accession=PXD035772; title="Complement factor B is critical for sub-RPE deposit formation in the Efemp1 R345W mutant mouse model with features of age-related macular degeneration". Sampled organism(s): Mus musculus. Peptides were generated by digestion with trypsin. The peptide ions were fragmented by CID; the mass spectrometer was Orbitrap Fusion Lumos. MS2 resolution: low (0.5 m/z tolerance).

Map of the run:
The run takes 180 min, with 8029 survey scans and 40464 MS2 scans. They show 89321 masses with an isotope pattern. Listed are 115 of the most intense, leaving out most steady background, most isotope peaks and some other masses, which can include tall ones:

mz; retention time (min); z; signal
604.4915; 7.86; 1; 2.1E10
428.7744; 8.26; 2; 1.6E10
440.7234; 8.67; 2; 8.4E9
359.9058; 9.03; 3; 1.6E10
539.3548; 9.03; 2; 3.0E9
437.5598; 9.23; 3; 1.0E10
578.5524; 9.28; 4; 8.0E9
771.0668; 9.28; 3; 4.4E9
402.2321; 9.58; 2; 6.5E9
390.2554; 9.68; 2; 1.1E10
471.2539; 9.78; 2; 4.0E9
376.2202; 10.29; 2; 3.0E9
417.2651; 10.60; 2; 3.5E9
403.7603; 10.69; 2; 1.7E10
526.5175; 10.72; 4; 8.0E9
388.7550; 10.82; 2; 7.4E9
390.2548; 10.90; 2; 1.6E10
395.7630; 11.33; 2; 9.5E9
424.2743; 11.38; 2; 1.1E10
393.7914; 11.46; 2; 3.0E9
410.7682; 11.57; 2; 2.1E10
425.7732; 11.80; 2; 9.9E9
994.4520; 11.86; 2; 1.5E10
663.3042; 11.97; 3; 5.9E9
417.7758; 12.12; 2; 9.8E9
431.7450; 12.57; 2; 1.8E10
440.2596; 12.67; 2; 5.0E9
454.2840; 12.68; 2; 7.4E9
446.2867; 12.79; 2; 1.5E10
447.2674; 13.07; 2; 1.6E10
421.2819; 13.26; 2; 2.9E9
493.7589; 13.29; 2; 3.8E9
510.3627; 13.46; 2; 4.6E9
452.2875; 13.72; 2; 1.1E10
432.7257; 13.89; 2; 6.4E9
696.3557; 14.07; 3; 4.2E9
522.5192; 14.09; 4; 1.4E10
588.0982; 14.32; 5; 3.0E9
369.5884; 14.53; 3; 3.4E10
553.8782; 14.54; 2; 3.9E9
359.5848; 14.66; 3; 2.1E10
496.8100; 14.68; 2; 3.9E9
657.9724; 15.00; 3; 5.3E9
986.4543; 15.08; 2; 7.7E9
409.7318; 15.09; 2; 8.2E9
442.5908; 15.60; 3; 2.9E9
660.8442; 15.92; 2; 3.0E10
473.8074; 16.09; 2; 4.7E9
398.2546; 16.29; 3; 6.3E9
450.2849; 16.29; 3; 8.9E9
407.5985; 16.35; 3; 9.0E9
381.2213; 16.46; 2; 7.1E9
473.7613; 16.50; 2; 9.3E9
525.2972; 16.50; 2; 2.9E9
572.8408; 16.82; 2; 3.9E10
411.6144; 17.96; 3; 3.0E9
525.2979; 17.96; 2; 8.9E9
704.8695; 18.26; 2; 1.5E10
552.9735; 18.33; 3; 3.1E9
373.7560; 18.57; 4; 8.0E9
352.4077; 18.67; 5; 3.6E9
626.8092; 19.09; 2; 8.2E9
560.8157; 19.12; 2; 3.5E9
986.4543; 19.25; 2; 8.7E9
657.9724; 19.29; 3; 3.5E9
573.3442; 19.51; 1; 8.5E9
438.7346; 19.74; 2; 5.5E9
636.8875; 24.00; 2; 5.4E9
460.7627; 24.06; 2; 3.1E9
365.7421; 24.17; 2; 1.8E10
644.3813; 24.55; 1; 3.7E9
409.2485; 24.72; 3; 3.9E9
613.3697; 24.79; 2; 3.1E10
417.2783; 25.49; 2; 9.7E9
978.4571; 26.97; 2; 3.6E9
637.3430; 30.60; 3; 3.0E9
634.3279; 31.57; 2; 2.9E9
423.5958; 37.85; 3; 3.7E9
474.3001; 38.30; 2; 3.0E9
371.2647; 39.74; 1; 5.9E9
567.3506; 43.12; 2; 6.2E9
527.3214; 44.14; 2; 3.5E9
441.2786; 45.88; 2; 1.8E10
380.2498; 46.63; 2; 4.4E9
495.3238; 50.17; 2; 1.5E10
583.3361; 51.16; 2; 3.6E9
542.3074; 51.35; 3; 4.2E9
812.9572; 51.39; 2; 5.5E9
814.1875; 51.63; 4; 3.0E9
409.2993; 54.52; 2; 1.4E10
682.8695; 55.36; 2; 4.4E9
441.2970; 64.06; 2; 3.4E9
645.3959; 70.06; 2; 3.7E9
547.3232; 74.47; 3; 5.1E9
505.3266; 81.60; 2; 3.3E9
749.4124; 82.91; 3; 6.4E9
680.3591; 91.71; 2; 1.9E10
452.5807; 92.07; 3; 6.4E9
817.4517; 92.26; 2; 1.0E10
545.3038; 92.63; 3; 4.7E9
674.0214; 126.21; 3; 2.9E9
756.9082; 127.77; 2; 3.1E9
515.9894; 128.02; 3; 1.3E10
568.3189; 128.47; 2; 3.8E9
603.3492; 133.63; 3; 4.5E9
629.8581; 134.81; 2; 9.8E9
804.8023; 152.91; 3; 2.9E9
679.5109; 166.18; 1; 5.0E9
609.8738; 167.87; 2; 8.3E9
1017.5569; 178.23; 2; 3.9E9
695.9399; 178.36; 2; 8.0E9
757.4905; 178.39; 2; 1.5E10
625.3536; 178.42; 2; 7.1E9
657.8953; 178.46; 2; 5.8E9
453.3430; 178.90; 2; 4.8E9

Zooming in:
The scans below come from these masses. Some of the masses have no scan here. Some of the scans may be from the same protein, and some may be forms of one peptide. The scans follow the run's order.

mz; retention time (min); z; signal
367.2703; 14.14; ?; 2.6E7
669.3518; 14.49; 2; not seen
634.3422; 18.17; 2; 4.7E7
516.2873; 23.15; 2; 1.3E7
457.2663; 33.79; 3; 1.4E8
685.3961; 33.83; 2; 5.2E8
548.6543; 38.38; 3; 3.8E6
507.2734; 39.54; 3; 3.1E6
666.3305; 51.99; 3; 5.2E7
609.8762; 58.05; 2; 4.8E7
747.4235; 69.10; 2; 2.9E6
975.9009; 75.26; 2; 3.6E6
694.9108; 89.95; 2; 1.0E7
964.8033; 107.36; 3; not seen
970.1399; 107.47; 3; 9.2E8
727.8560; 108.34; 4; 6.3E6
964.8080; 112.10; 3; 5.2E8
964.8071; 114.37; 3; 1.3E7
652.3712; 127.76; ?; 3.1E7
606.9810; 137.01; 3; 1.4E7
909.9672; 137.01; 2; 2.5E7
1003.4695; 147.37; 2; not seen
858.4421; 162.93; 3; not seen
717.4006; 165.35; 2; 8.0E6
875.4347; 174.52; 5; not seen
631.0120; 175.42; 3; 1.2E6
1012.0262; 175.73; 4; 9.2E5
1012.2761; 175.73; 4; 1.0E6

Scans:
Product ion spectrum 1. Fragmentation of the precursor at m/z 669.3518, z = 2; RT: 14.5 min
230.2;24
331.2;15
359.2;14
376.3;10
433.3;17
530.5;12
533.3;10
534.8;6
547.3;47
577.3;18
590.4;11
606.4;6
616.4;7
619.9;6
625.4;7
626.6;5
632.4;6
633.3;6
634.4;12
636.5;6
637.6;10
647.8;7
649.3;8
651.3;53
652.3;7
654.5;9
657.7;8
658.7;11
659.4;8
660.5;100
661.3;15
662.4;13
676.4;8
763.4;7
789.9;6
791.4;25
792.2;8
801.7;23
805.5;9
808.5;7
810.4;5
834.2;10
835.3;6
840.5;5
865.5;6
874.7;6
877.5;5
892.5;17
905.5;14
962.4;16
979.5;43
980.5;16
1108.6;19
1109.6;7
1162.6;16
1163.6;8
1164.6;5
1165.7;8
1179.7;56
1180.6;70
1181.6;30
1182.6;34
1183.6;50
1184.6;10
Ions assigned: 376.3 is y1; 433.3 is y2; 547.3 is y3; 676.4 is y4; 805.5 is y5; 892.5 is y6; 979.5 is y7; 359.2 is b1; 533.3 is b3; 662.4 is b4; 791.4 is b5; 905.5 is b6; 962.4 is b7; 331.2 is a1; 763.4 is a5; 877.5 is a6; 660.5 is p-H2O 2+; 792.2 is b5 isotope; 980.5 is y7 isotope
Best match: [+229.1629]-ESSEENGK[+229.1629], probability 99%
From: Inactive phospholipase C-like protein 1 (Plcl1, Q3USB7)

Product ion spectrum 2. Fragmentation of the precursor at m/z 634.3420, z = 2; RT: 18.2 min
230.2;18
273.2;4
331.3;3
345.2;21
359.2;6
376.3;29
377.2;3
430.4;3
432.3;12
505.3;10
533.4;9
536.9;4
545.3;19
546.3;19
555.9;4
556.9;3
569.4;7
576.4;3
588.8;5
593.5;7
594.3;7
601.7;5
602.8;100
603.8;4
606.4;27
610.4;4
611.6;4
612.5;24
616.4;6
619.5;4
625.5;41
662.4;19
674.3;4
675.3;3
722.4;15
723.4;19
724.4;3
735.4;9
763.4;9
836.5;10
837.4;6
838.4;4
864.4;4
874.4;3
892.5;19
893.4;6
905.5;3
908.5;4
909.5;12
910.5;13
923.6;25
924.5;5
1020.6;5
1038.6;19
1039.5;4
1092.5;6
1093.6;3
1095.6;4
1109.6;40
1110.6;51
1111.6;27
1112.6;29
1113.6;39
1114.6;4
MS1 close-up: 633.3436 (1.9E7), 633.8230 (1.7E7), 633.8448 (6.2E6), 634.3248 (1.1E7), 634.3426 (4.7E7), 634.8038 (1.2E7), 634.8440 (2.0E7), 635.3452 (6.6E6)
Ions assigned: 376.3 is y1; 606.4 is y3; 735.4 is y4; 836.5 is y5; 923.6 is y6; 345.2 is b1; 432.3 is b2; 533.4 is b3; 662.4 is b4; 763.4 is b5; 892.5 is b6; 905.5 is y6-H2O; 874.4 is b6-H2O; 864.4 is a6; 505.3 is y2 or a3; 625.5 is p-H2O 2+; 377.2 is y1 isotope; 837.4 is y5 isotope; 893.4 is b6 isotope; 924.5 is y6 isotope
Best match: [+229.1629]-DSTETEK[+229.1629], probability 99%
From: DENN domain-containing protein 4C (Dennd4c, A6H8H2)

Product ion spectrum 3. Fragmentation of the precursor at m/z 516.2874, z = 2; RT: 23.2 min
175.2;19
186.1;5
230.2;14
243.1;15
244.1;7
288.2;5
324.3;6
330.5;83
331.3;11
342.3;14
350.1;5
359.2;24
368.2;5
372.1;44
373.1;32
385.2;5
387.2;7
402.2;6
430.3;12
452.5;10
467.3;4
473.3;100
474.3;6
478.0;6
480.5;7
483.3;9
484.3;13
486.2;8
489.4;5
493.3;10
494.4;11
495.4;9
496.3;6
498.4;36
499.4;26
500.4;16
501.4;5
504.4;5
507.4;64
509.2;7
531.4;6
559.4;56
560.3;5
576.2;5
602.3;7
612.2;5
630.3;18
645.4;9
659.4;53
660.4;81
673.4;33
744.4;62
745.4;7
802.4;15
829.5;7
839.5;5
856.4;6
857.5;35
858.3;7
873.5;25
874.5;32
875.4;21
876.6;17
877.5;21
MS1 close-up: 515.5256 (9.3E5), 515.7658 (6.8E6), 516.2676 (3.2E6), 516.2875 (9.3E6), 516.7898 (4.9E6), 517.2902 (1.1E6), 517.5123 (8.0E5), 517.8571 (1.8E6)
Ions assigned: 175.2 is y1; 288.2 is y2; 402.2 is y3; 473.3 is y4; 673.4 is y6; 359.2 is b1; 430.3 is b2; 559.4 is b3; 630.3 is b4; 744.4 is b5; 857.5 is b6; 385.2 is y3-NH3; 612.2 is b4-H2O; 839.5 is b6-H2O; 531.4 is a3; 829.5 is a6; 507.4 is p-H2O 2+; 474.3 is y4 isotope; 560.3 is b3 isotope; 745.4 is b5 isotope; 858.3 is b6 isotope
Best match: [+229.1629]-EAEANLR, probability 99%
From: E3 ubiquitin-protein ligase HECTD1 (Hectd1, Q69ZR2) (or a close relative)

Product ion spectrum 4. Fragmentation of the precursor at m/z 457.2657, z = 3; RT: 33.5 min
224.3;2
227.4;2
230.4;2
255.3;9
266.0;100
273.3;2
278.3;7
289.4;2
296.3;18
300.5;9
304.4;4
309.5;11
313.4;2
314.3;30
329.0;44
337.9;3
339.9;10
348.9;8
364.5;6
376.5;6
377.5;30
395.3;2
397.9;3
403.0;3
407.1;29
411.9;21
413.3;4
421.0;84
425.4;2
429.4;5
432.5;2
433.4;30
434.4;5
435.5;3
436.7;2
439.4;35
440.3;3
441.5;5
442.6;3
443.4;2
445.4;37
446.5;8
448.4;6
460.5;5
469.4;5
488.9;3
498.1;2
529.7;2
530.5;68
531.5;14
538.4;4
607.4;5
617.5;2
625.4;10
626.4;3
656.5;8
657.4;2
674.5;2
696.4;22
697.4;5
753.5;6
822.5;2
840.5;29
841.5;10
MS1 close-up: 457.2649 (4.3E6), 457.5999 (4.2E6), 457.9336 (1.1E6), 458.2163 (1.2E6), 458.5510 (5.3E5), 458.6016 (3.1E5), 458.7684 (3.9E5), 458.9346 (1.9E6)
Ions assigned: 376.5 is y1; 433.4 is y2; 530.5 is y3; 266.0 is y3 2+; 617.5 is y4; 309.5 is y4 2+; 674.5 is y5; 337.9 is y5 2+; 445.4 is y8 2+; 538.4 is b4; 625.4 is b5; 696.4 is b6; 348.9 is b6 2+; 753.5 is b7; 377.5 is b7 2+; 840.5 is b8; 421.0 is b8 2+; 656.5 is y5-H2O; 607.4 is b5-H2O; 339.9 is b6-H2O 2+; 411.9 is b8-H2O 2+; 434.4 is y2 isotope; 531.5 is y3 isotope; 626.4 is b5 isotope; 697.4 is b6 isotope; 841.5 is b8 isotope
Best match: [+229.1629]-GPPGSAGSPGK[+229.1629], probability 99%
From: Collagen alpha-1(I) chain (Col1a1, P11087)

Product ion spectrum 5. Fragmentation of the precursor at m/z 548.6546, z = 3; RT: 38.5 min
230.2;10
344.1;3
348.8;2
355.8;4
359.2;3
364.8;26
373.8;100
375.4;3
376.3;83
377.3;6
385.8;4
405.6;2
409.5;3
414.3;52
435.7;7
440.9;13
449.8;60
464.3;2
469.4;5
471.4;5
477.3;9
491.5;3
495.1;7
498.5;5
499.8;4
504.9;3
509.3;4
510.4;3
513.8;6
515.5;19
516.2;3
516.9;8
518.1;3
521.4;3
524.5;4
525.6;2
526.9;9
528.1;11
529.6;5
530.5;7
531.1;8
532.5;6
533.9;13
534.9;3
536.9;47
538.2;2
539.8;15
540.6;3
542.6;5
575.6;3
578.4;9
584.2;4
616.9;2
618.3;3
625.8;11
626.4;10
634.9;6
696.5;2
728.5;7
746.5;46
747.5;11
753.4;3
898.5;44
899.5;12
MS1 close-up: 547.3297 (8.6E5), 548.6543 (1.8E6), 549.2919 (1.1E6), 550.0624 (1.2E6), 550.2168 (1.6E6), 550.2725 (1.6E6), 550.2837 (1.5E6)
Ions assigned: 376.3 is y1; 477.3 is y2; 578.4 is y3; 746.5 is y5; 373.8 is y5 2+; 414.3 is b6 2+; 898.5 is b7; 449.8 is b7 2+; 533.9 is b9 2+; 359.2 is y1-NH3; 753.4 is b5-NH3; 440.9 is b7-H2O 2+; 625.8 is b11-H2O 2+; 377.3 is y1 isotope; 747.5 is y5 isotope; 899.5 is b7 isotope
Best match: [+229.1629]-AVQQNGAPATTK[+229.1629], probability 99%
From: Very long chain fatty acid elongase 1 (Elovl1, Q9JLJ5)

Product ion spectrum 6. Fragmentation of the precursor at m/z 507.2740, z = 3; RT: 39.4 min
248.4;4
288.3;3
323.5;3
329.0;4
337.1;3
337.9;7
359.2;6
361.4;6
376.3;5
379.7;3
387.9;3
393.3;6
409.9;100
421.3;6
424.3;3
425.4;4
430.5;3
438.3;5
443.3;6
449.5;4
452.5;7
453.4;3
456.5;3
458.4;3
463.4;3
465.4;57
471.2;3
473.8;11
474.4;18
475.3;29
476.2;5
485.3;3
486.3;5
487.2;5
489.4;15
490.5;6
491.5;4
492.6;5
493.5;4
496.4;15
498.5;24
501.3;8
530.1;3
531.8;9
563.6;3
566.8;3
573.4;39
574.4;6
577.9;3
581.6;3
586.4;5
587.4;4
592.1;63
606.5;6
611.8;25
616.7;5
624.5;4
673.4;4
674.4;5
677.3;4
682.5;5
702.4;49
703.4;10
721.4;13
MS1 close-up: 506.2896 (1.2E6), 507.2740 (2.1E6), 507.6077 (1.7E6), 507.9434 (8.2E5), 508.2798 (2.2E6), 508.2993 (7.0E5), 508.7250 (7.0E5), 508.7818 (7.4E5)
Ions assigned: 288.3 is y2; 496.4 is y4; 721.4 is y6; 409.9 is y7 2+; 474.4 is y8 2+; 531.8 is y9 2+; 573.4 is b3; 702.4 is b4; 465.4 is y8-H2O 2+; 501.3 is p-H2O 3+; 574.4 is b3 isotope; 703.4 is b4 isotope
Best match: [+229.1629]-EVDEPPQHALR, probability 99%
From: Phosphatidylethanolamine-binding protein 1 (Pebp1, P70296)

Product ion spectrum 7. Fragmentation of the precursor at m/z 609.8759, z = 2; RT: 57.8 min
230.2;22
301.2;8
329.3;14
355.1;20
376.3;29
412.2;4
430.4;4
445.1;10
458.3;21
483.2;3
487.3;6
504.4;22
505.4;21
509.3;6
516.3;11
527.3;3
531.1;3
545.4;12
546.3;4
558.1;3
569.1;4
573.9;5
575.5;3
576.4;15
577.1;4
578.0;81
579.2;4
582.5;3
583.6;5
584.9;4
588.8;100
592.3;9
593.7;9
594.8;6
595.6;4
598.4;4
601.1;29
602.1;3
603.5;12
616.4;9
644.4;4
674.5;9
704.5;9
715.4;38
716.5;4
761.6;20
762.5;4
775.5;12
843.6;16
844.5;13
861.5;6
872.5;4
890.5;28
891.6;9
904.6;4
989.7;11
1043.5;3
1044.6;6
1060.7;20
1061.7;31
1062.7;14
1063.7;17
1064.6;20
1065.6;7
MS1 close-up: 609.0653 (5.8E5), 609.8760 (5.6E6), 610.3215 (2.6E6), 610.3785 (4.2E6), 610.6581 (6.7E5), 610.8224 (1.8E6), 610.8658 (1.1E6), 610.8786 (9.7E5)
Ions assigned: 376.3 is y1; 504.4 is y2; 603.5 is y3; 674.5 is y4; 761.6 is y5; 890.5 is y6; 329.3 is b1; 458.3 is b2; 545.4 is b3; 616.4 is b4; 715.4 is b5; 843.6 is b6; 487.3 is y2-NH3; 872.5 is y6-H2O; 527.3 is b3-H2O; 598.4 is b4-H2O; 301.2 is a1; 430.4 is a2; 601.1 is p-H2O 2+; 546.3 is b3 isotope; 716.5 is b5 isotope; 762.5 is y5 isotope; 891.6 is y6 isotope
Best match: [+229.1629]-VESAVQK[+229.1629], probability 99%
From: Utrophin (Utrn, E9Q6R7)

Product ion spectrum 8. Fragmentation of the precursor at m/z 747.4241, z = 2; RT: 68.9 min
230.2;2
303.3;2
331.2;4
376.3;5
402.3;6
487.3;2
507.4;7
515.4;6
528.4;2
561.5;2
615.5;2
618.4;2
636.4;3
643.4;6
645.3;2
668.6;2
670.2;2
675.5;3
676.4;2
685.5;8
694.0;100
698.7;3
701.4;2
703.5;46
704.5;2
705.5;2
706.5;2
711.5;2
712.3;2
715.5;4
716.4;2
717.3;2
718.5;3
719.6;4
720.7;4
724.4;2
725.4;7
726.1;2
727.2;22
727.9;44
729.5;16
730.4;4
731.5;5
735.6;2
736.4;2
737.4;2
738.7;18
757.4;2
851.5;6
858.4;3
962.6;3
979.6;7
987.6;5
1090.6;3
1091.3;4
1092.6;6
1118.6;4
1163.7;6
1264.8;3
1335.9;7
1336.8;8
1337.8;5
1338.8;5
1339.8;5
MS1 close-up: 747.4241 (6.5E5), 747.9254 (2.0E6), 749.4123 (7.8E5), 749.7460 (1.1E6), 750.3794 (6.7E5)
Ions assigned: 376.3 is y1; 507.4 is y2; 636.4 is y3; 737.4 is y4; 851.5 is y5; 979.6 is y6; 1092.6 is y7; 1163.7 is y8; 331.2 is b1; 402.3 is b2; 515.4 is b3; 643.4 is b4; 757.4 is b5; 858.4 is b6; 987.6 is b7; 1118.6 is b8; 962.6 is y6-NH3; 303.3 is a1; 729.5 is a5; 1090.6 is a8; 738.7 is p-H2O 2+
Best match: [+229.1629]-TAIQNTEMK[+229.1629], probability 99%
From: Utrophin (Utrn, E9Q6R7)

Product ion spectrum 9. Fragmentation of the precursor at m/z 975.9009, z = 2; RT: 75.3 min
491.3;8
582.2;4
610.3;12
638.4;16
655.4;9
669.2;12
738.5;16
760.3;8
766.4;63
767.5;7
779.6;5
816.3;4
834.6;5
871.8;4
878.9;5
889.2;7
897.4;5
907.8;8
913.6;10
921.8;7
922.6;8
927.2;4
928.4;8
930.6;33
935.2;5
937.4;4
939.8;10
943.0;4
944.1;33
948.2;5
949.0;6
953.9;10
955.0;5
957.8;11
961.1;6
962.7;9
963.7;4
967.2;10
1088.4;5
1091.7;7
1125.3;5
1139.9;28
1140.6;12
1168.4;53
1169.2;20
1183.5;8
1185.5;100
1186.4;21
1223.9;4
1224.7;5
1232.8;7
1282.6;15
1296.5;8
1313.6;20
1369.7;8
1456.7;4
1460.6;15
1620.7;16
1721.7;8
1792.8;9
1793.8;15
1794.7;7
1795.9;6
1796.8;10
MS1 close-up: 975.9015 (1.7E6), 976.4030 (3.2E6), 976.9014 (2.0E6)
Ions assigned: 582.2 is y4; 669.2 is y5; 928.4 is y7; 1088.4 is y8; 1185.5 is y9; 1313.6 is y10; 1460.6 is y11; 1620.7 is y12; 491.3 is b2; 638.4 is b3; 766.4 is b4; 1183.5 is b7; 1282.6 is b8; 1369.7 is b9; 1456.7 is b10; 1168.4 is y9-NH3; 1296.5 is y10-NH3; 610.3 is a3; 738.5 is a4; 967.2 is p-H2O 2+; 767.5 is b4 isotope; 1186.4 is y9 isotope
Best match: [+229.1629]-TC[+57.0215]FQPC[+57.0215]C[+57.0215]VSSC[+57.0215]C[+57.0215]R, probability 99%
From: Keratin associated protein 9-21 (Krtap9-21, A2A4M2) (or a close relative)

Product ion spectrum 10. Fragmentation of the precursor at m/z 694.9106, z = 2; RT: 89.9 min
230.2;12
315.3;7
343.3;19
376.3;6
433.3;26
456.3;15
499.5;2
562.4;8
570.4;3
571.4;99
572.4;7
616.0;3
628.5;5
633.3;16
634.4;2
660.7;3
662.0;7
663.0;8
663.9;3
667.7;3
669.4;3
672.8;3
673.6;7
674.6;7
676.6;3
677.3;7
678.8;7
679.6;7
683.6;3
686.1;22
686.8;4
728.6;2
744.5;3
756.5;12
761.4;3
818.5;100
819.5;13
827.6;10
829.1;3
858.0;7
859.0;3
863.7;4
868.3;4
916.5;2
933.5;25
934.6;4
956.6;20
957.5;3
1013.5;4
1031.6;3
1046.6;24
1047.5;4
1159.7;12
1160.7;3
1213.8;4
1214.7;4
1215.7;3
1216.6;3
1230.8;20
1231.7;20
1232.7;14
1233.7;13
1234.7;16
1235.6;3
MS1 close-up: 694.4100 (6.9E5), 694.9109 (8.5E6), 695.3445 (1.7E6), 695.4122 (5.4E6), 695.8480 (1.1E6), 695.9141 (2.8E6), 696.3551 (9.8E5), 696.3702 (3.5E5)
Ions assigned: 376.3 is y1; 433.3 is y2; 562.4 is y3; 633.3 is y4; 761.4 is y5; 818.5 is y6; 933.5 is y7; 1046.6 is y8; 343.3 is b1; 456.3 is b2; 571.4 is b3; 628.5 is b4; 756.5 is b5; 827.6 is b6; 956.6 is b7; 1013.5 is b8; 744.5 is y5-NH3; 916.5 is y7-NH3; 315.3 is a1; 686.1 is p-H2O 2+; 572.4 is b3 isotope; 634.4 is y4 isotope; 819.5 is y6 isotope; 934.6 is y7 isotope; 957.5 is b7 isotope; 1047.5 is y8 isotope
Best match: [+229.1629]-LLDGQAEGK[+229.1629], probability 99%
From: Sterile alpha motif domain-containing protein 9-like (Samd9l, Q69Z37)

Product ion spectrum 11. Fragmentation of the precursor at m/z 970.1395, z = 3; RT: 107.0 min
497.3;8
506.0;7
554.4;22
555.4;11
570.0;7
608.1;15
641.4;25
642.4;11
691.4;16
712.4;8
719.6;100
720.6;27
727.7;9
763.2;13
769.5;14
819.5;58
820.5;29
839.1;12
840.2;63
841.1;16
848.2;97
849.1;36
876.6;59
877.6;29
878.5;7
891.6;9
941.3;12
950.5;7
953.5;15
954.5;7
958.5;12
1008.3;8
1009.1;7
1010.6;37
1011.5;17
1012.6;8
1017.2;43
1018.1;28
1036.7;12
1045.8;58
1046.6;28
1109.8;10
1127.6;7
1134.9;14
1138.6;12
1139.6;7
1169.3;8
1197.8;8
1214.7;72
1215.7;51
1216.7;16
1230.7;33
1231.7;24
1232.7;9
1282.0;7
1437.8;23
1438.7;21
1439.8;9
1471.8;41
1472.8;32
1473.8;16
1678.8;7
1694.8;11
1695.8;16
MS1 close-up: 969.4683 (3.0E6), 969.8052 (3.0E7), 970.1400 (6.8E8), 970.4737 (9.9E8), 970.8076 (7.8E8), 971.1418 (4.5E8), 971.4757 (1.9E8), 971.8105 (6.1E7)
Ions assigned: 497.3 is y5; 554.4 is y6; 641.4 is y7; 712.4 is y8; 769.5 is y9; 953.5 is y11; 1010.6 is y12; 506.0 is y12 2+; 1138.6 is y13; 570.0 is y13 2+; 1437.8 is y16; 719.6 is y16 2+; 763.2 is y17 2+; 1694.8 is y19; 848.2 is y19 2+; 891.6 is y20 2+; 1017.2 is y23 2+; 1045.8 is y24 2+; 1109.8 is y25 2+; 691.4 is b5; 819.5 is b6; 876.6 is b7; 1127.6 is b10; 1214.7 is b11; 608.1 is b11 2+; 1471.8 is b14; 950.5 is b18 2+; 1134.9 is b23 2+; 839.1 is y19-H2O 2+; 1008.3 is y23-H2O 2+; 1036.7 is y24-H2O 2+; 941.3 is b18-H2O 2+; 1169.3 is b24-H2O 2+; 1282.0 is b27-H2O 2+; 555.4 is y6 isotope; 642.4 is y7 isotope; 820.5 is b6 isotope; 877.6 is b7 isotope; 954.5 is y11 isotope; 1011.5 is y12 isotope; 1139.6 is y13 isotope; 1215.7 is b11 isotope; 1438.7 is y16 isotope; 1472.8 is b14 isotope
Best match: [+229.1629]-GFSGLQGPPGSP[+15.9949]GSP[+15.9949]GEQGPSGASGPAGPR, probability 65%; or [+229.1629]-GFSGLQGPP[+15.9949]GSPGSP[+15.9949]GEQGPSGASGPAGPR, probability 5%
These differ only in where the modification sits.
From: Collagen alpha-1(I) chain (Col1a1, P11087), if the peptide is right

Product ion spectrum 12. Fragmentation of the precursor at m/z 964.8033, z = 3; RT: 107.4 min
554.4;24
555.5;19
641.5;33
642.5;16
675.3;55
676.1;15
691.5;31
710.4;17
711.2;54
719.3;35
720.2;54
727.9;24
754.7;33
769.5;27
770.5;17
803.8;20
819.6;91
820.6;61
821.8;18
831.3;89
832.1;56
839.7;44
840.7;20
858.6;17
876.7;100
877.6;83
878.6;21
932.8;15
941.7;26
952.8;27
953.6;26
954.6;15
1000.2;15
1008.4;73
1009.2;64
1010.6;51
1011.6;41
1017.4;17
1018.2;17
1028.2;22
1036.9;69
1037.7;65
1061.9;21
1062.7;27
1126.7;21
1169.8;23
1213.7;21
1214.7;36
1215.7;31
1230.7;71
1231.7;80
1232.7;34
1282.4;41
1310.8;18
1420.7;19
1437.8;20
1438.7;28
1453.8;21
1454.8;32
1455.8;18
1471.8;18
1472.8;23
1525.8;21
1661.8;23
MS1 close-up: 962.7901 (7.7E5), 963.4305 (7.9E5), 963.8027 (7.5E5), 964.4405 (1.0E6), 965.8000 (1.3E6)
Ions assigned: 554.4 is y6; 641.5 is y7; 769.5 is y9; 953.6 is y11; 1010.6 is y12; 1437.8 is y16; 719.3 is y16 2+; 691.5 is b5; 819.6 is b6; 876.7 is b7; 1214.7 is b11; 1062.7 is b21 2+; 1126.7 is b23 2+; 1000.2 is y23-H2O 2+; 858.6 is b7-H2O; 642.5 is y7 isotope; 770.5 is y9 isotope; 820.6 is b6 isotope; 954.6 is y11 isotope; 1011.6 is y12 isotope; 1215.7 is b11 isotope
Best match: [+229.1629]-GFSGLQGPPGSPGSP[+15.9949]GEQGPSGASGPAGPR, probability 15%; or [+229.1629]-GFSGLQGPP[+15.9949]GSPGSPGEQGPSGASGPAGPR, probability 10%; or [+229.1629]-GFSGLQGPPGSP[+15.9949]GSPGEQGPSGASGPAGPR, probability 10%
These differ only in where the modification sits.
From: Collagen alpha-1(I) chain (Col1a1, P11087), if the peptide is right

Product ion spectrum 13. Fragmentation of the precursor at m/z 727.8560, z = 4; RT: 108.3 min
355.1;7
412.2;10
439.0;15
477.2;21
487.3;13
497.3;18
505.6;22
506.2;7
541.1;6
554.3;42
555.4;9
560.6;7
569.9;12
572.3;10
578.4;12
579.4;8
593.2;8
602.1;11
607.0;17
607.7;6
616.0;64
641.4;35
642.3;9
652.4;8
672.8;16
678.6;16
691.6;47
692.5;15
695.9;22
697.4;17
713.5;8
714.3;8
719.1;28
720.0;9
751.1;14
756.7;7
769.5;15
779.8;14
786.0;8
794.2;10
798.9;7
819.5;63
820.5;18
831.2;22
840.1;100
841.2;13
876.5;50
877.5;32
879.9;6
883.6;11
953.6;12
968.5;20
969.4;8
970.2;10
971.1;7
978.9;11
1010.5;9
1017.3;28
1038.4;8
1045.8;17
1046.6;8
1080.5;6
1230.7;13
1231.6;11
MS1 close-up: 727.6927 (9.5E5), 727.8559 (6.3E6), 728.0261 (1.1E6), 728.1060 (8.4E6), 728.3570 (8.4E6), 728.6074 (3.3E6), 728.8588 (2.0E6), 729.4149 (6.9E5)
Ions assigned: 497.3 is y5; 554.3 is y6; 641.4 is y7; 769.5 is y9; 953.6 is y11; 1010.5 is y12; 569.9 is y13 2+; 840.1 is y19 2+; 883.6 is y20 2+; 968.5 is y22 2+; 1017.3 is y23 2+; 1045.8 is y24 2+; 578.4 is b4; 691.6 is b5; 819.5 is b6; 876.5 is b7; 1230.7 is b11; 616.0 is b11 2+; 555.4 is y6 isotope; 642.3 is y7 isotope; 692.5 is b5 isotope; 820.5 is b6 isotope; 877.5 is b7 isotope; 1231.6 is b11 isotope
Best match: [+229.1629]-GFSGLQGPP[+15.9949]GSPGSP[+15.9949]GEQGPSGASGPAGPR, probability 55%; or [+229.1629]-GFSGLQGPP[+15.9949]GSP[+15.9949]GSPGEQGPSGASGPAGPR, probability 15%
These differ only in where the modification sits.
From: Collagen alpha-1(I) chain (Col1a1, P11087), if the peptide is right

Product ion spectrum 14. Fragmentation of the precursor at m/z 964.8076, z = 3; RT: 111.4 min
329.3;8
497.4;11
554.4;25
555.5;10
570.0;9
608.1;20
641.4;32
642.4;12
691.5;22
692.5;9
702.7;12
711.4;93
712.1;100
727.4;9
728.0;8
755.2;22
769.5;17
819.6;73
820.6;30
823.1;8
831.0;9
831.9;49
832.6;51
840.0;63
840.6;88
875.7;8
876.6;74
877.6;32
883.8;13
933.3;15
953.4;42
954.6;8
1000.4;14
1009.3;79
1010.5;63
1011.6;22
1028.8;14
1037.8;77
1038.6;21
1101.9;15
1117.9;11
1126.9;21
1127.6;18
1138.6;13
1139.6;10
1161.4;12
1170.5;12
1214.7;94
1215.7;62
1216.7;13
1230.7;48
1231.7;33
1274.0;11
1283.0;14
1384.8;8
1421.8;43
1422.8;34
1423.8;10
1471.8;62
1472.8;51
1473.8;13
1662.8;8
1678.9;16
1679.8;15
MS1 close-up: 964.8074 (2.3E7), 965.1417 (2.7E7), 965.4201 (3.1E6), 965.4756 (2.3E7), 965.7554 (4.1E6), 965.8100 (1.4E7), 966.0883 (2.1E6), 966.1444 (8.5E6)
Ions assigned: 329.3 is y3; 497.4 is y5; 554.4 is y6; 641.4 is y7; 769.5 is y9; 953.4 is y11; 1138.6 is y13; 570.0 is y13 2+; 1421.8 is y16; 711.4 is y16 2+; 755.2 is y17 2+; 1678.9 is y19; 840.0 is y19 2+; 883.8 is y20 2+; 1009.3 is y23 2+; 1037.8 is y24 2+; 1101.9 is y25 2+; 691.5 is b5; 819.6 is b6; 876.6 is b7; 1127.6 is b10; 1214.7 is b11; 608.1 is b11 2+; 1384.8 is b13; 1471.8 is b14; 1126.9 is b23 2+; 1170.5 is b24 2+; 1283.0 is b27 2+; 831.0 is y19-H2O 2+; 933.3 is b18-H2O 2+; 1117.9 is b23-H2O 2+; 1161.4 is b24-H2O 2+; 555.5 is y6 isotope; 642.4 is y7 isotope; 692.5 is b5 isotope; 820.6 is b6 isotope; 877.6 is b7 isotope; 1139.6 is y13 isotope; 1215.7 is b11 isotope; 1422.8 is y16 isotope; 1472.8 is b14 isotope; 1679.8 is y19 isotope
Best match: [+229.1629]-GFSGLQGPPGSP[+15.9949]GSPGEQGPSGASGPAGPR, probability 65%; or [+229.1629]-GFSGLQGPP[+15.9949]GSPGSPGEQGPSGASGPAGPR, probability 5%
These differ only in where the modification sits.
From: Collagen alpha-1(I) chain (Col1a1, P11087), if the peptide is right

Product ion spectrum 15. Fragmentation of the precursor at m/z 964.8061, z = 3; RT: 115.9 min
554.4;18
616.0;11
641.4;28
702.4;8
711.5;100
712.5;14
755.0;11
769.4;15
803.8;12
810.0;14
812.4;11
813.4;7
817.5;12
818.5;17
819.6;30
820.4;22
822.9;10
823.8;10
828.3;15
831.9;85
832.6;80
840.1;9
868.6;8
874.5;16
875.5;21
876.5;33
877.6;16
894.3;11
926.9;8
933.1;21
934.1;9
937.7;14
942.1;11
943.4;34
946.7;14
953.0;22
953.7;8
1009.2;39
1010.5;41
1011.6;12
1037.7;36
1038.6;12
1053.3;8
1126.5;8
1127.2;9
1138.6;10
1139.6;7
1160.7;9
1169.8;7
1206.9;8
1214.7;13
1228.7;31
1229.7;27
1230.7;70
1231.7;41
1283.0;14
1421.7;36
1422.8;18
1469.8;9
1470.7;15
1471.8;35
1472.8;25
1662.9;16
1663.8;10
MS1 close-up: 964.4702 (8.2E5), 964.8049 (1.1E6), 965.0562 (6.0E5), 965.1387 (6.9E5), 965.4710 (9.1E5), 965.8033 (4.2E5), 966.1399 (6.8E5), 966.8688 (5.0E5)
Ions assigned: 554.4 is y6; 641.4 is y7; 712.5 is y8; 769.4 is y9; 1010.5 is y12; 1138.6 is y13; 1421.7 is y16; 711.5 is y16 2+; 755.0 is y17 2+; 1662.9 is y19; 831.9 is y19 2+; 875.5 is y20 2+; 1009.2 is y23 2+; 1037.7 is y24 2+; 819.6 is b6; 876.5 is b7; 1230.7 is b11; 616.0 is b11 2+; 1471.8 is b14; 942.1 is b18 2+; 1283.0 is b27 2+; 702.4 is y16-H2O 2+; 933.1 is b18-H2O 2+; 877.6 is b7 isotope; 1011.6 is y12 isotope; 1139.6 is y13 isotope; 1231.7 is b11 isotope; 1422.8 is y16 isotope; 1472.8 is b14 isotope; 1663.8 is y19 isotope
Best match: [+229.1629]-GFSGLQGPP[+15.9949]GSPGSPGEQGPSGASGPAGPR, probability 35%
From: Collagen alpha-1(I) chain (Col1a1, P11087), if the peptide is right

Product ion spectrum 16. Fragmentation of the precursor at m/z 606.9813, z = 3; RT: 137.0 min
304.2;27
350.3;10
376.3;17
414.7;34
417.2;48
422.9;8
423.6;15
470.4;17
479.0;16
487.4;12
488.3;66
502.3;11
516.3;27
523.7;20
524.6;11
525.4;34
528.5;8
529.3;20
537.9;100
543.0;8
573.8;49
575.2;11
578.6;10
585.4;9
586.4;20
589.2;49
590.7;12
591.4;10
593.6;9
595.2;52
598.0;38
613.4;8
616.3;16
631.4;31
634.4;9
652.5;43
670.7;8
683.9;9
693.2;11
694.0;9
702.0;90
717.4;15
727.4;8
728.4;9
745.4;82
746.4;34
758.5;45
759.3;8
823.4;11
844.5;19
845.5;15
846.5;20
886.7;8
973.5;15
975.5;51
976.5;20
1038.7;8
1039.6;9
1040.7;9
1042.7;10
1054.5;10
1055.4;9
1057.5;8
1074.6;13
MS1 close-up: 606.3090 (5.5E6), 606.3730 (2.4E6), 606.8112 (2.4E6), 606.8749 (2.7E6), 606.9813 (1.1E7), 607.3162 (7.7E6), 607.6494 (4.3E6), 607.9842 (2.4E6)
Ions assigned: 304.2 is y2; 417.2 is y3; 516.3 is y4; 631.4 is y5; 745.4 is y6; 844.5 is y7; 422.9 is y7 2+; 973.5 is y8; 487.4 is y8 2+; 616.3 is b4; 717.4 is b5; 846.5 is b6; 975.5 is b7; 488.3 is b7 2+; 1074.6 is b8; 537.9 is b8 2+; 595.2 is b9 2+; 652.5 is b10 2+; 702.0 is b11 2+; 758.5 is b12 2+; 727.4 is y6-H2O; 728.4 is y6-NH3; 746.4 is y6 isotope; 976.5 is b7 isotope
Best match: [+229.1629]-EGLSTEEVNDVLER, probability 99%
From: Utrophin (Utrn, E9Q6R7)

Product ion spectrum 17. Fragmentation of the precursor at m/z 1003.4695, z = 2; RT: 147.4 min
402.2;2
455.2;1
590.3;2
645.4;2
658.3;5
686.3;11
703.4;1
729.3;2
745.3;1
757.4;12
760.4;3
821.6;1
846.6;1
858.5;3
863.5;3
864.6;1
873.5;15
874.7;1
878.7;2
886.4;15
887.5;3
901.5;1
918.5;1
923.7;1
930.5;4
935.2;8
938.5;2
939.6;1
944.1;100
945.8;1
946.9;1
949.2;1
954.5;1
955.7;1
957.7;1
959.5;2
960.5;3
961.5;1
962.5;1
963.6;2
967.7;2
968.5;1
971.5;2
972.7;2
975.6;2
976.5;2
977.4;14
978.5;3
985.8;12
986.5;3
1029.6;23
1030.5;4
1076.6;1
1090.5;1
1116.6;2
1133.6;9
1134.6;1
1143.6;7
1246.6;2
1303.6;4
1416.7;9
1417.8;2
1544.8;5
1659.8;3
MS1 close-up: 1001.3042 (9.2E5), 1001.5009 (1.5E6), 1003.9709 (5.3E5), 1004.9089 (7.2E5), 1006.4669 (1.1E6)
Ions assigned: 590.3 is y5; 703.4 is y6; 863.5 is y7; 977.4 is y8; 1133.6 is y10; 760.4 is b5; 873.5 is b6; 930.5 is b7; 1029.6 is b8; 1143.6 is b9; 1303.6 is b10; 1416.7 is b11; 1544.8 is b12; 1659.8 is b13; 686.3 is y6-NH3; 959.5 is y8-H2O; 960.5 is y8-NH3; 1116.6 is y10-NH3; 864.6 is y7 isotope; 874.7 is b6 isotope; 961.5 is y8-NH3 isotope; 978.5 is y8 isotope; 1030.5 is b8 isotope; 1134.6 is y10 isotope; 1417.8 is b11 isotope
Best match: [+229.1629]-GDQDDLGVNC[+57.0215]LQN[+0.9840]NLT, probability 85%; or [+229.1629]-GDQDDLGVNC[+57.0215]LQNN[+0.9840]LT, probability 10%
These differ only in where the modification sits.
From: Chondroitin sulfate proteoglycan 5 (Cspg5, Q71M36)

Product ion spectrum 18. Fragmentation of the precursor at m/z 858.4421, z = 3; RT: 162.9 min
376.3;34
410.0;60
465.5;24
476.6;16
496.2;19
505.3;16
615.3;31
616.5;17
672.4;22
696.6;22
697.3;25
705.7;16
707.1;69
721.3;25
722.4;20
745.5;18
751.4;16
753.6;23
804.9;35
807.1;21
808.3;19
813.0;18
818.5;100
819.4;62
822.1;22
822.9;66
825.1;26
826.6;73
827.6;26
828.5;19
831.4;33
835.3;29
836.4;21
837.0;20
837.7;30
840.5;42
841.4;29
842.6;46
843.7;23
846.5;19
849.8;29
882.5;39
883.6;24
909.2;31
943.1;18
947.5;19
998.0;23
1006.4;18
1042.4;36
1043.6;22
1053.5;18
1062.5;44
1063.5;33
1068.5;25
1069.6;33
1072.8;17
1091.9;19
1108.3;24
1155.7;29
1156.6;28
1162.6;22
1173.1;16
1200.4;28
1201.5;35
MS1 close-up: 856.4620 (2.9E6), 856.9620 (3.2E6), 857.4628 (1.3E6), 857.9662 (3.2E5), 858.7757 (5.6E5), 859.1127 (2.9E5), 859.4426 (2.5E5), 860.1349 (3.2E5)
Relative to scan 6, the neutral mass is about 1053.50 Da heavier. Shared peaks include that scan's y4, y6 and y7 2+.
Ions assigned: 496.2 is y4; 721.3 is y6; 818.5 is y7; 410.0 is y7 2+; 947.5 is y8; 1062.5 is y9; 846.5 is y14 2+; 615.3 is b3; 672.4 is b4; 882.5 is b6; 1042.4 is b7; 1155.7 is b8; 707.1 is b10 2+; 1108.3 is b17 2+; 1200.4 is b19 2+; 751.4 is b5-H2O; 804.9 is b12-H2O 2+; 616.5 is b3 isotope; 819.4 is y7 isotope; 883.6 is b6 isotope; 1043.6 is b7 isotope; 1063.5 is y9 isotope
Best match: [+229.1629]-QWAGPLC[+57.0215]LQEVDEPPQHALR, probability 99%
From: Phosphatidylethanolamine-binding protein 1 (Pebp1, P70296)

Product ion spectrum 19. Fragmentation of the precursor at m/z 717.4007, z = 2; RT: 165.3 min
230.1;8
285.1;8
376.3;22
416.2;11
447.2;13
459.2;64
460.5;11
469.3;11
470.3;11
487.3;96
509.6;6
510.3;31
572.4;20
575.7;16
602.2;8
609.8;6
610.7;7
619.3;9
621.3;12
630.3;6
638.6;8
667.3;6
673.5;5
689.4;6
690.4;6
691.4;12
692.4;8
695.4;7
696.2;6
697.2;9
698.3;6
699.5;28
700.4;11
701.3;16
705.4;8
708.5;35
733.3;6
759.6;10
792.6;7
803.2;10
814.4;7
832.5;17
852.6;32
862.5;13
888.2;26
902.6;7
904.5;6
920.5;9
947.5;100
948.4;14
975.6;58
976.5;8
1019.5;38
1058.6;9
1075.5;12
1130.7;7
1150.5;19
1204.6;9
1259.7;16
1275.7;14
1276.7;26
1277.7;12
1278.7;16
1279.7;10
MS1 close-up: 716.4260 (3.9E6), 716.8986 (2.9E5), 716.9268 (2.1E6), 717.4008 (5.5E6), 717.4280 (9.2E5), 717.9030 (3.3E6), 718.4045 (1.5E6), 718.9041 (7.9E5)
Ions assigned: 487.3 is y4; 602.2 is y5; 862.5 is y7; 975.6 is y8; 459.2 is b3; 572.4 is b4; 832.5 is b6; 947.5 is b7; 1075.5 is b8; 1259.7 is b10; 469.3 is y4-H2O; 1130.7 is y10-NH3; 701.3 is b5-H2O; 814.4 is b6-H2O; 1058.6 is b8-NH3; 691.4 is a5; 708.5 is p-H2O 2+; 948.4 is b7 isotope; 976.5 is y8 isotope
Best match: [+229.1629]-GGDIFLDQLAR, probability 99%
From: E3 ubiquitin-protein ligase HECTD1 (Hectd1, Q69ZR2)

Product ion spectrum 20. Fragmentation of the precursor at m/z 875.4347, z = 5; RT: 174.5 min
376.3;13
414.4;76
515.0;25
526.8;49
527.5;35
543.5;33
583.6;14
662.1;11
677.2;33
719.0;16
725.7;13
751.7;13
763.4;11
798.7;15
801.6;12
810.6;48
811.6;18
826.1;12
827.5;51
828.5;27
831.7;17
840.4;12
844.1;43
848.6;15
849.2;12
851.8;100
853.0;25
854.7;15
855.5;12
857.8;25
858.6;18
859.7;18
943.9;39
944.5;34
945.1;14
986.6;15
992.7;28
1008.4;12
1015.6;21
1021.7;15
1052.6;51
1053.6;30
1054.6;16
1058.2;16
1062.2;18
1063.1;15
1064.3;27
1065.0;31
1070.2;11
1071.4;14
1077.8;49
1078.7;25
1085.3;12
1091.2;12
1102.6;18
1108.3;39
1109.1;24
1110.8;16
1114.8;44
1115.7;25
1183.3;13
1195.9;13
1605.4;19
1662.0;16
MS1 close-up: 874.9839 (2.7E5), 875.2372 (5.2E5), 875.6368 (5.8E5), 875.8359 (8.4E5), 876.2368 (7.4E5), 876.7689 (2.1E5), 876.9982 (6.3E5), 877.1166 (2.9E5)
Ions assigned: 376.3 is y1; 827.5 is y5; 414.4 is y5 2+; 1052.6 is y7; 526.8 is y7 2+; 1662.0 is y12; 831.7 is y12 2+; 1062.2 is y17 2+; 1110.8 is y18 2+; 1195.9 is y20 2+; 515.0 is b9 2+; 543.5 is b10 2+; 677.2 is b13 2+; 725.7 is b14 2+; 810.6 is b16 2+; 943.9 is b19 2+; 992.7 is b20 2+; 1077.8 is b22 2+; 828.5 is y5 isotope; 1053.6 is y7 isotope
Best match: [+229.1629]-GRTGDSGPAGPP[+15.9949]GPP[+15.9949]GPP[+15.9949]GPP[+15.9949]GPPSGGYDFSFLPQPPQEK[+229.1629], probability 30%
From: Collagen alpha-1(I) chain (Col1a1, P11087), if the peptide is right

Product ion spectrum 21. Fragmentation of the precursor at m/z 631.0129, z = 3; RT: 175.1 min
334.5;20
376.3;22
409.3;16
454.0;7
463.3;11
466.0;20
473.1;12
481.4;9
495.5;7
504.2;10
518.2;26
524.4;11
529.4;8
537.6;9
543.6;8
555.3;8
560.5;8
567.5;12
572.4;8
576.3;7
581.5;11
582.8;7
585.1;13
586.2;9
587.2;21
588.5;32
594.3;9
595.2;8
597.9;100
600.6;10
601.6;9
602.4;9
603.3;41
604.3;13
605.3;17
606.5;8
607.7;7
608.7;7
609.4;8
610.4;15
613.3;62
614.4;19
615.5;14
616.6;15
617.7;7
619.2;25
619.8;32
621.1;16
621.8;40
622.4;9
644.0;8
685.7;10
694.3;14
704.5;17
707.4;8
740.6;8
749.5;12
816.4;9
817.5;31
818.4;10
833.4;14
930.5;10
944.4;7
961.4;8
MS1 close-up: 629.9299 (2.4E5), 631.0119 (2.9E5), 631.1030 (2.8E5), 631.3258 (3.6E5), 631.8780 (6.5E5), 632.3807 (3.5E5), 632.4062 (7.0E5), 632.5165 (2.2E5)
Ions assigned: 376.3 is y3; 504.2 is y4; 605.3 is y5; 833.4 is y7; 961.4 is y8; 481.4 is y8 2+; 594.3 is y10 2+; 704.5 is b4; 817.5 is b5; 930.5 is b6; 944.4 is y8-NH3; 644.0 is y11 2+ or b9 2+; 818.4 is b5 isotope
Best match: [+229.1629]-FVEVLLQNNTQSNR, probability 99%
From: Sterile alpha motif domain-containing protein 9-like (Samd9l, Q69Z37)

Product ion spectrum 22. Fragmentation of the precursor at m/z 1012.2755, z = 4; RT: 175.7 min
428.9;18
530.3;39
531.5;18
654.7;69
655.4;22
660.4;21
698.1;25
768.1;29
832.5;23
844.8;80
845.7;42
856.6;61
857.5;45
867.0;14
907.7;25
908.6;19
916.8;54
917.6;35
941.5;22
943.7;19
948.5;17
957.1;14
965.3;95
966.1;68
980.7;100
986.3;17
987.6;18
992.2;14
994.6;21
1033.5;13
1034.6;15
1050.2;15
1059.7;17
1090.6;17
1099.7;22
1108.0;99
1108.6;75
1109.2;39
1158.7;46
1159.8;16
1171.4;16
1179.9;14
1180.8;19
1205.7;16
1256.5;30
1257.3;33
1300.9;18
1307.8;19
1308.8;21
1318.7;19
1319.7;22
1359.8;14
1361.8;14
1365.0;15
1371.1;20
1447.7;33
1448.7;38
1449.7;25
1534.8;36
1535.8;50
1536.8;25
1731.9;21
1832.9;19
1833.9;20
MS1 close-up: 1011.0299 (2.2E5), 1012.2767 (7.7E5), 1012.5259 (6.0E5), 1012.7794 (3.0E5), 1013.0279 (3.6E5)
Ions assigned: 530.3 is y3; 856.6 is y7; 428.9 is y7 2+; 943.7 is y8; 1307.8 is y12; 654.7 is y12 2+; 698.1 is y13 2+; 844.8 is y16 2+; 965.3 is y19 2+; 1256.5 is y25 2+; 1033.5 is b8; 1090.6 is b9; 1205.7 is b10; 1318.7 is b11; 1447.7 is b12; 1534.8 is b13; 768.1 is b13 2+; 1179.9 is b22 2+; 916.8 is y18 2+ or b16 2+; 1050.2 is b19-H2O 2+ or y21-H2O 2+; 1108.0 is y22 2+ or b20 2+; 531.5 is y3 isotope; 1448.7 is b12 isotope
Best match: [+229.1629]-AM[+15.9949]VADNSVGDIESPVTPSTPGSPPVSPGPLSPGATPGK[+229.1629] picked at isotope +1, probability 60%; or [+229.1629]-AM[+15.9949]VADN[+0.9840]SVGDIESPVTPSTPGSPPVSPGPLSPGATPGK[+229.1629], probability 20%; or [+229.1629]-AMVADNSVGDIESPVTPSTP[+15.9949]GSPPVSPGPLSPGATPGK[+229.1629] picked at isotope +1, probability 5%
From: RELT-like protein 1 (Rell1, Q8K2J7)

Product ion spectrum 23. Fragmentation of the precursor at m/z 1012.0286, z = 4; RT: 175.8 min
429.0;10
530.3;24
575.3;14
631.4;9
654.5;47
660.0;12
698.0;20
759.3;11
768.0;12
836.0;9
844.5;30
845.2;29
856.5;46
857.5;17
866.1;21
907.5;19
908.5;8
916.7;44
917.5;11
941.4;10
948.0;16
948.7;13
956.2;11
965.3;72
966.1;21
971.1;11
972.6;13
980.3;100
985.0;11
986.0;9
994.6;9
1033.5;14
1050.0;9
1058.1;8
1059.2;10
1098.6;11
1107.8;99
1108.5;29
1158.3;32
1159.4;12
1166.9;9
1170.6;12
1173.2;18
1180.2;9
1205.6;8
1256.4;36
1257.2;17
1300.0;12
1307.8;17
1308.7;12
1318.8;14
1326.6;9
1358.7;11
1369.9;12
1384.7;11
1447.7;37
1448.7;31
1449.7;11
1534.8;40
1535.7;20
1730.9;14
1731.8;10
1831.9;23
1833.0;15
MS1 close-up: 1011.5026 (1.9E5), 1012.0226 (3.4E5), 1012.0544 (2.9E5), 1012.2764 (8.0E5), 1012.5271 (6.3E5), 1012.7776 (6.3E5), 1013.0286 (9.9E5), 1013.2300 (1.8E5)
Ions assigned: 530.3 is y3; 631.4 is y4; 856.5 is y7; 429.0 is y7 2+; 1307.8 is y12; 654.5 is y12 2+; 698.0 is y13 2+; 844.5 is y16 2+; 965.3 is y19 2+; 1158.3 is y23 2+; 1256.4 is y25 2+; 1300.0 is y26 2+; 1033.5 is b8; 1205.6 is b10; 1318.8 is b11; 660.0 is b11 2+; 1447.7 is b12; 1534.8 is b13; 1730.9 is b15; 866.1 is b15 2+; 1831.9 is b16; 1369.9 is b26 2+; 1170.6 is b22-H2O 2+; 916.7 is y18 2+ or b16 2+; 1050.0 is b19-H2O 2+ or y21-H2O 2+; 1059.2 is b19 2+ or y21 2+; 1098.6 is b20-H2O 2+ or y22-H2O 2+; 1107.8 is y22 2+ or b20 2+; 857.5 is y7 isotope; 1308.7 is y12 isotope; 1448.7 is b12 isotope; 1535.7 is b13 isotope; 1731.8 is b15 isotope; 1833.0 is b16 isotope
Best match: [+229.1629]-AM[+15.9949]VADNSVGDIESPVTPSTPGSPPVSPGPLSPGATPGK[+229.1629], probability 90%
From: RELT-like protein 1 (Rell1, Q8K2J7)

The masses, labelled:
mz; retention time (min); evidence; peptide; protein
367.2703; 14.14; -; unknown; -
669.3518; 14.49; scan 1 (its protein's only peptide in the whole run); [+229.1629]-ESSEENGK[+229.1629]; Plcl1 (rests on one peptide)
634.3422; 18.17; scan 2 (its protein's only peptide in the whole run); [+229.1629]-DSTETEK[+229.1629]; Dennd4c (rests on one peptide)
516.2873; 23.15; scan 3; [+229.1629]-EAEANLR; Hectd1 (or a close relative)
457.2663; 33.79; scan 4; [+229.1629]-GPPGSAGSPGK[+229.1629]; Col1a1
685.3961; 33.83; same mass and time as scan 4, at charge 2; [+229.1629]-GPPGSAGSPGK[+229.1629]; Col1a1
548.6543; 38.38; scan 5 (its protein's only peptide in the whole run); [+229.1629]-AVQQNGAPATTK[+229.1629]; Elovl1 (rests on one peptide)
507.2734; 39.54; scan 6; [+229.1629]-EVDEPPQHALR; Pebp1
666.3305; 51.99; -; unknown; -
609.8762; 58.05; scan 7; [+229.1629]-VESAVQK[+229.1629]; Utrn
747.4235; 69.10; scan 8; [+229.1629]-TAIQNTEMK[+229.1629]; Utrn
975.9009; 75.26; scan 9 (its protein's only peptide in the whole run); [+229.1629]-TC[+57.0215]FQPC[+57.0215]C[+57.0215]VSSC[+57.0215]C[+57.0215]R; Krtap9-21 (or a close relative) (rests on one peptide)
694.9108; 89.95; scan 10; [+229.1629]-LLDGQAEGK[+229.1629]; Samd9l
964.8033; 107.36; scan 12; [+229.1629]-GFSGLQGPPGSPGSP[+15.9949]GEQGPSGASGPAGPR (only a guess); Col1a1, if the peptide is right
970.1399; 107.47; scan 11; [+229.1629]-GFSGLQGPPGSP[+15.9949]GSP[+15.9949]GEQGPSGASGPAGPR (uncertain); Col1a1, if the peptide is right
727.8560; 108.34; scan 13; [+229.1629]-GFSGLQGPP[+15.9949]GSPGSP[+15.9949]GEQGPSGASGPAGPR (uncertain); Col1a1, if the peptide is right
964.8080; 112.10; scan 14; [+229.1629]-GFSGLQGPPGSP[+15.9949]GSPGEQGPSGASGPAGPR (uncertain); Col1a1, if the peptide is right
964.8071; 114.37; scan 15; [+229.1629]-GFSGLQGPP[+15.9949]GSPGSPGEQGPSGASGPAGPR (only a guess); Col1a1, if the peptide is right
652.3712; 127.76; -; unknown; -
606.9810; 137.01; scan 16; [+229.1629]-EGLSTEEVNDVLER; Utrn
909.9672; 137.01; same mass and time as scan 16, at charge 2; [+229.1629]-EGLSTEEVNDVLER; Utrn
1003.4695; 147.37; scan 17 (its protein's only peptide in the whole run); [+229.1629]-GDQDDLGVNC[+57.0215]LQN[+0.9840]NLT (site uncertain); Cspg5 (rests on one peptide)
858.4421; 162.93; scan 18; [+229.1629]-QWAGPLC[+57.0215]LQEVDEPPQHALR; Pebp1
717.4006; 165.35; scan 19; [+229.1629]-GGDIFLDQLAR; Hectd1
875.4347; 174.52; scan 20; [+229.1629]-GRTGDSGPAGPP[+15.9949]GPP[+15.9949]GPP[+15.9949]GPP[+15.9949]GPPSGGYDFSFLPQPPQEK[+229.1629] (only a guess); Col1a1, if the peptide is right
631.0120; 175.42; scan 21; [+229.1629]-FVEVLLQNNTQSNR; Samd9l
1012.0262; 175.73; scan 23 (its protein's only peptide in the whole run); [+229.1629]-AM[+15.9949]VADNSVGDIESPVTPSTPGSPPVSPGPLSPGATPGK[+229.1629]; Rell1 (rests on one peptide)
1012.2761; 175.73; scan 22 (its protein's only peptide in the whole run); [+229.1629]-AM[+15.9949]VADNSVGDIESPVTPSTPGSPPVSPGPLSPGATPGK[+229.1629] picked at isotope +1 (modification uncertain); Rell1 (rests on one peptide)

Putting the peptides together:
- Scans 3 and 19: 2 peptides of E3 ubiquitin-protein ligase HECTD1 (Hectd1, Q69ZR2). These scans cover residues 608-618 and 1259-1265 of its 2618 residues. 1 of the peptides could also come from a close relative.
- Scans 6 and 18: 2 peptides of Phosphatidylethanolamine-binding protein 1 (Pebp1, P70296). These scans cover residues 7-26 of its 187 residues.
- Scans 7, 8 and 16: 3 peptides of Utrophin (Utrn, E9Q6R7). These scans cover residues 708-716, 762-775 and 2103-2109 of its 3430 residues.
- Scans 10 and 21: 2 peptides of Sterile alpha motif domain-containing protein 9-like (Samd9l, Q69Z37). These scans cover residues 285-298 and 1501-1509 of its 1561 residues.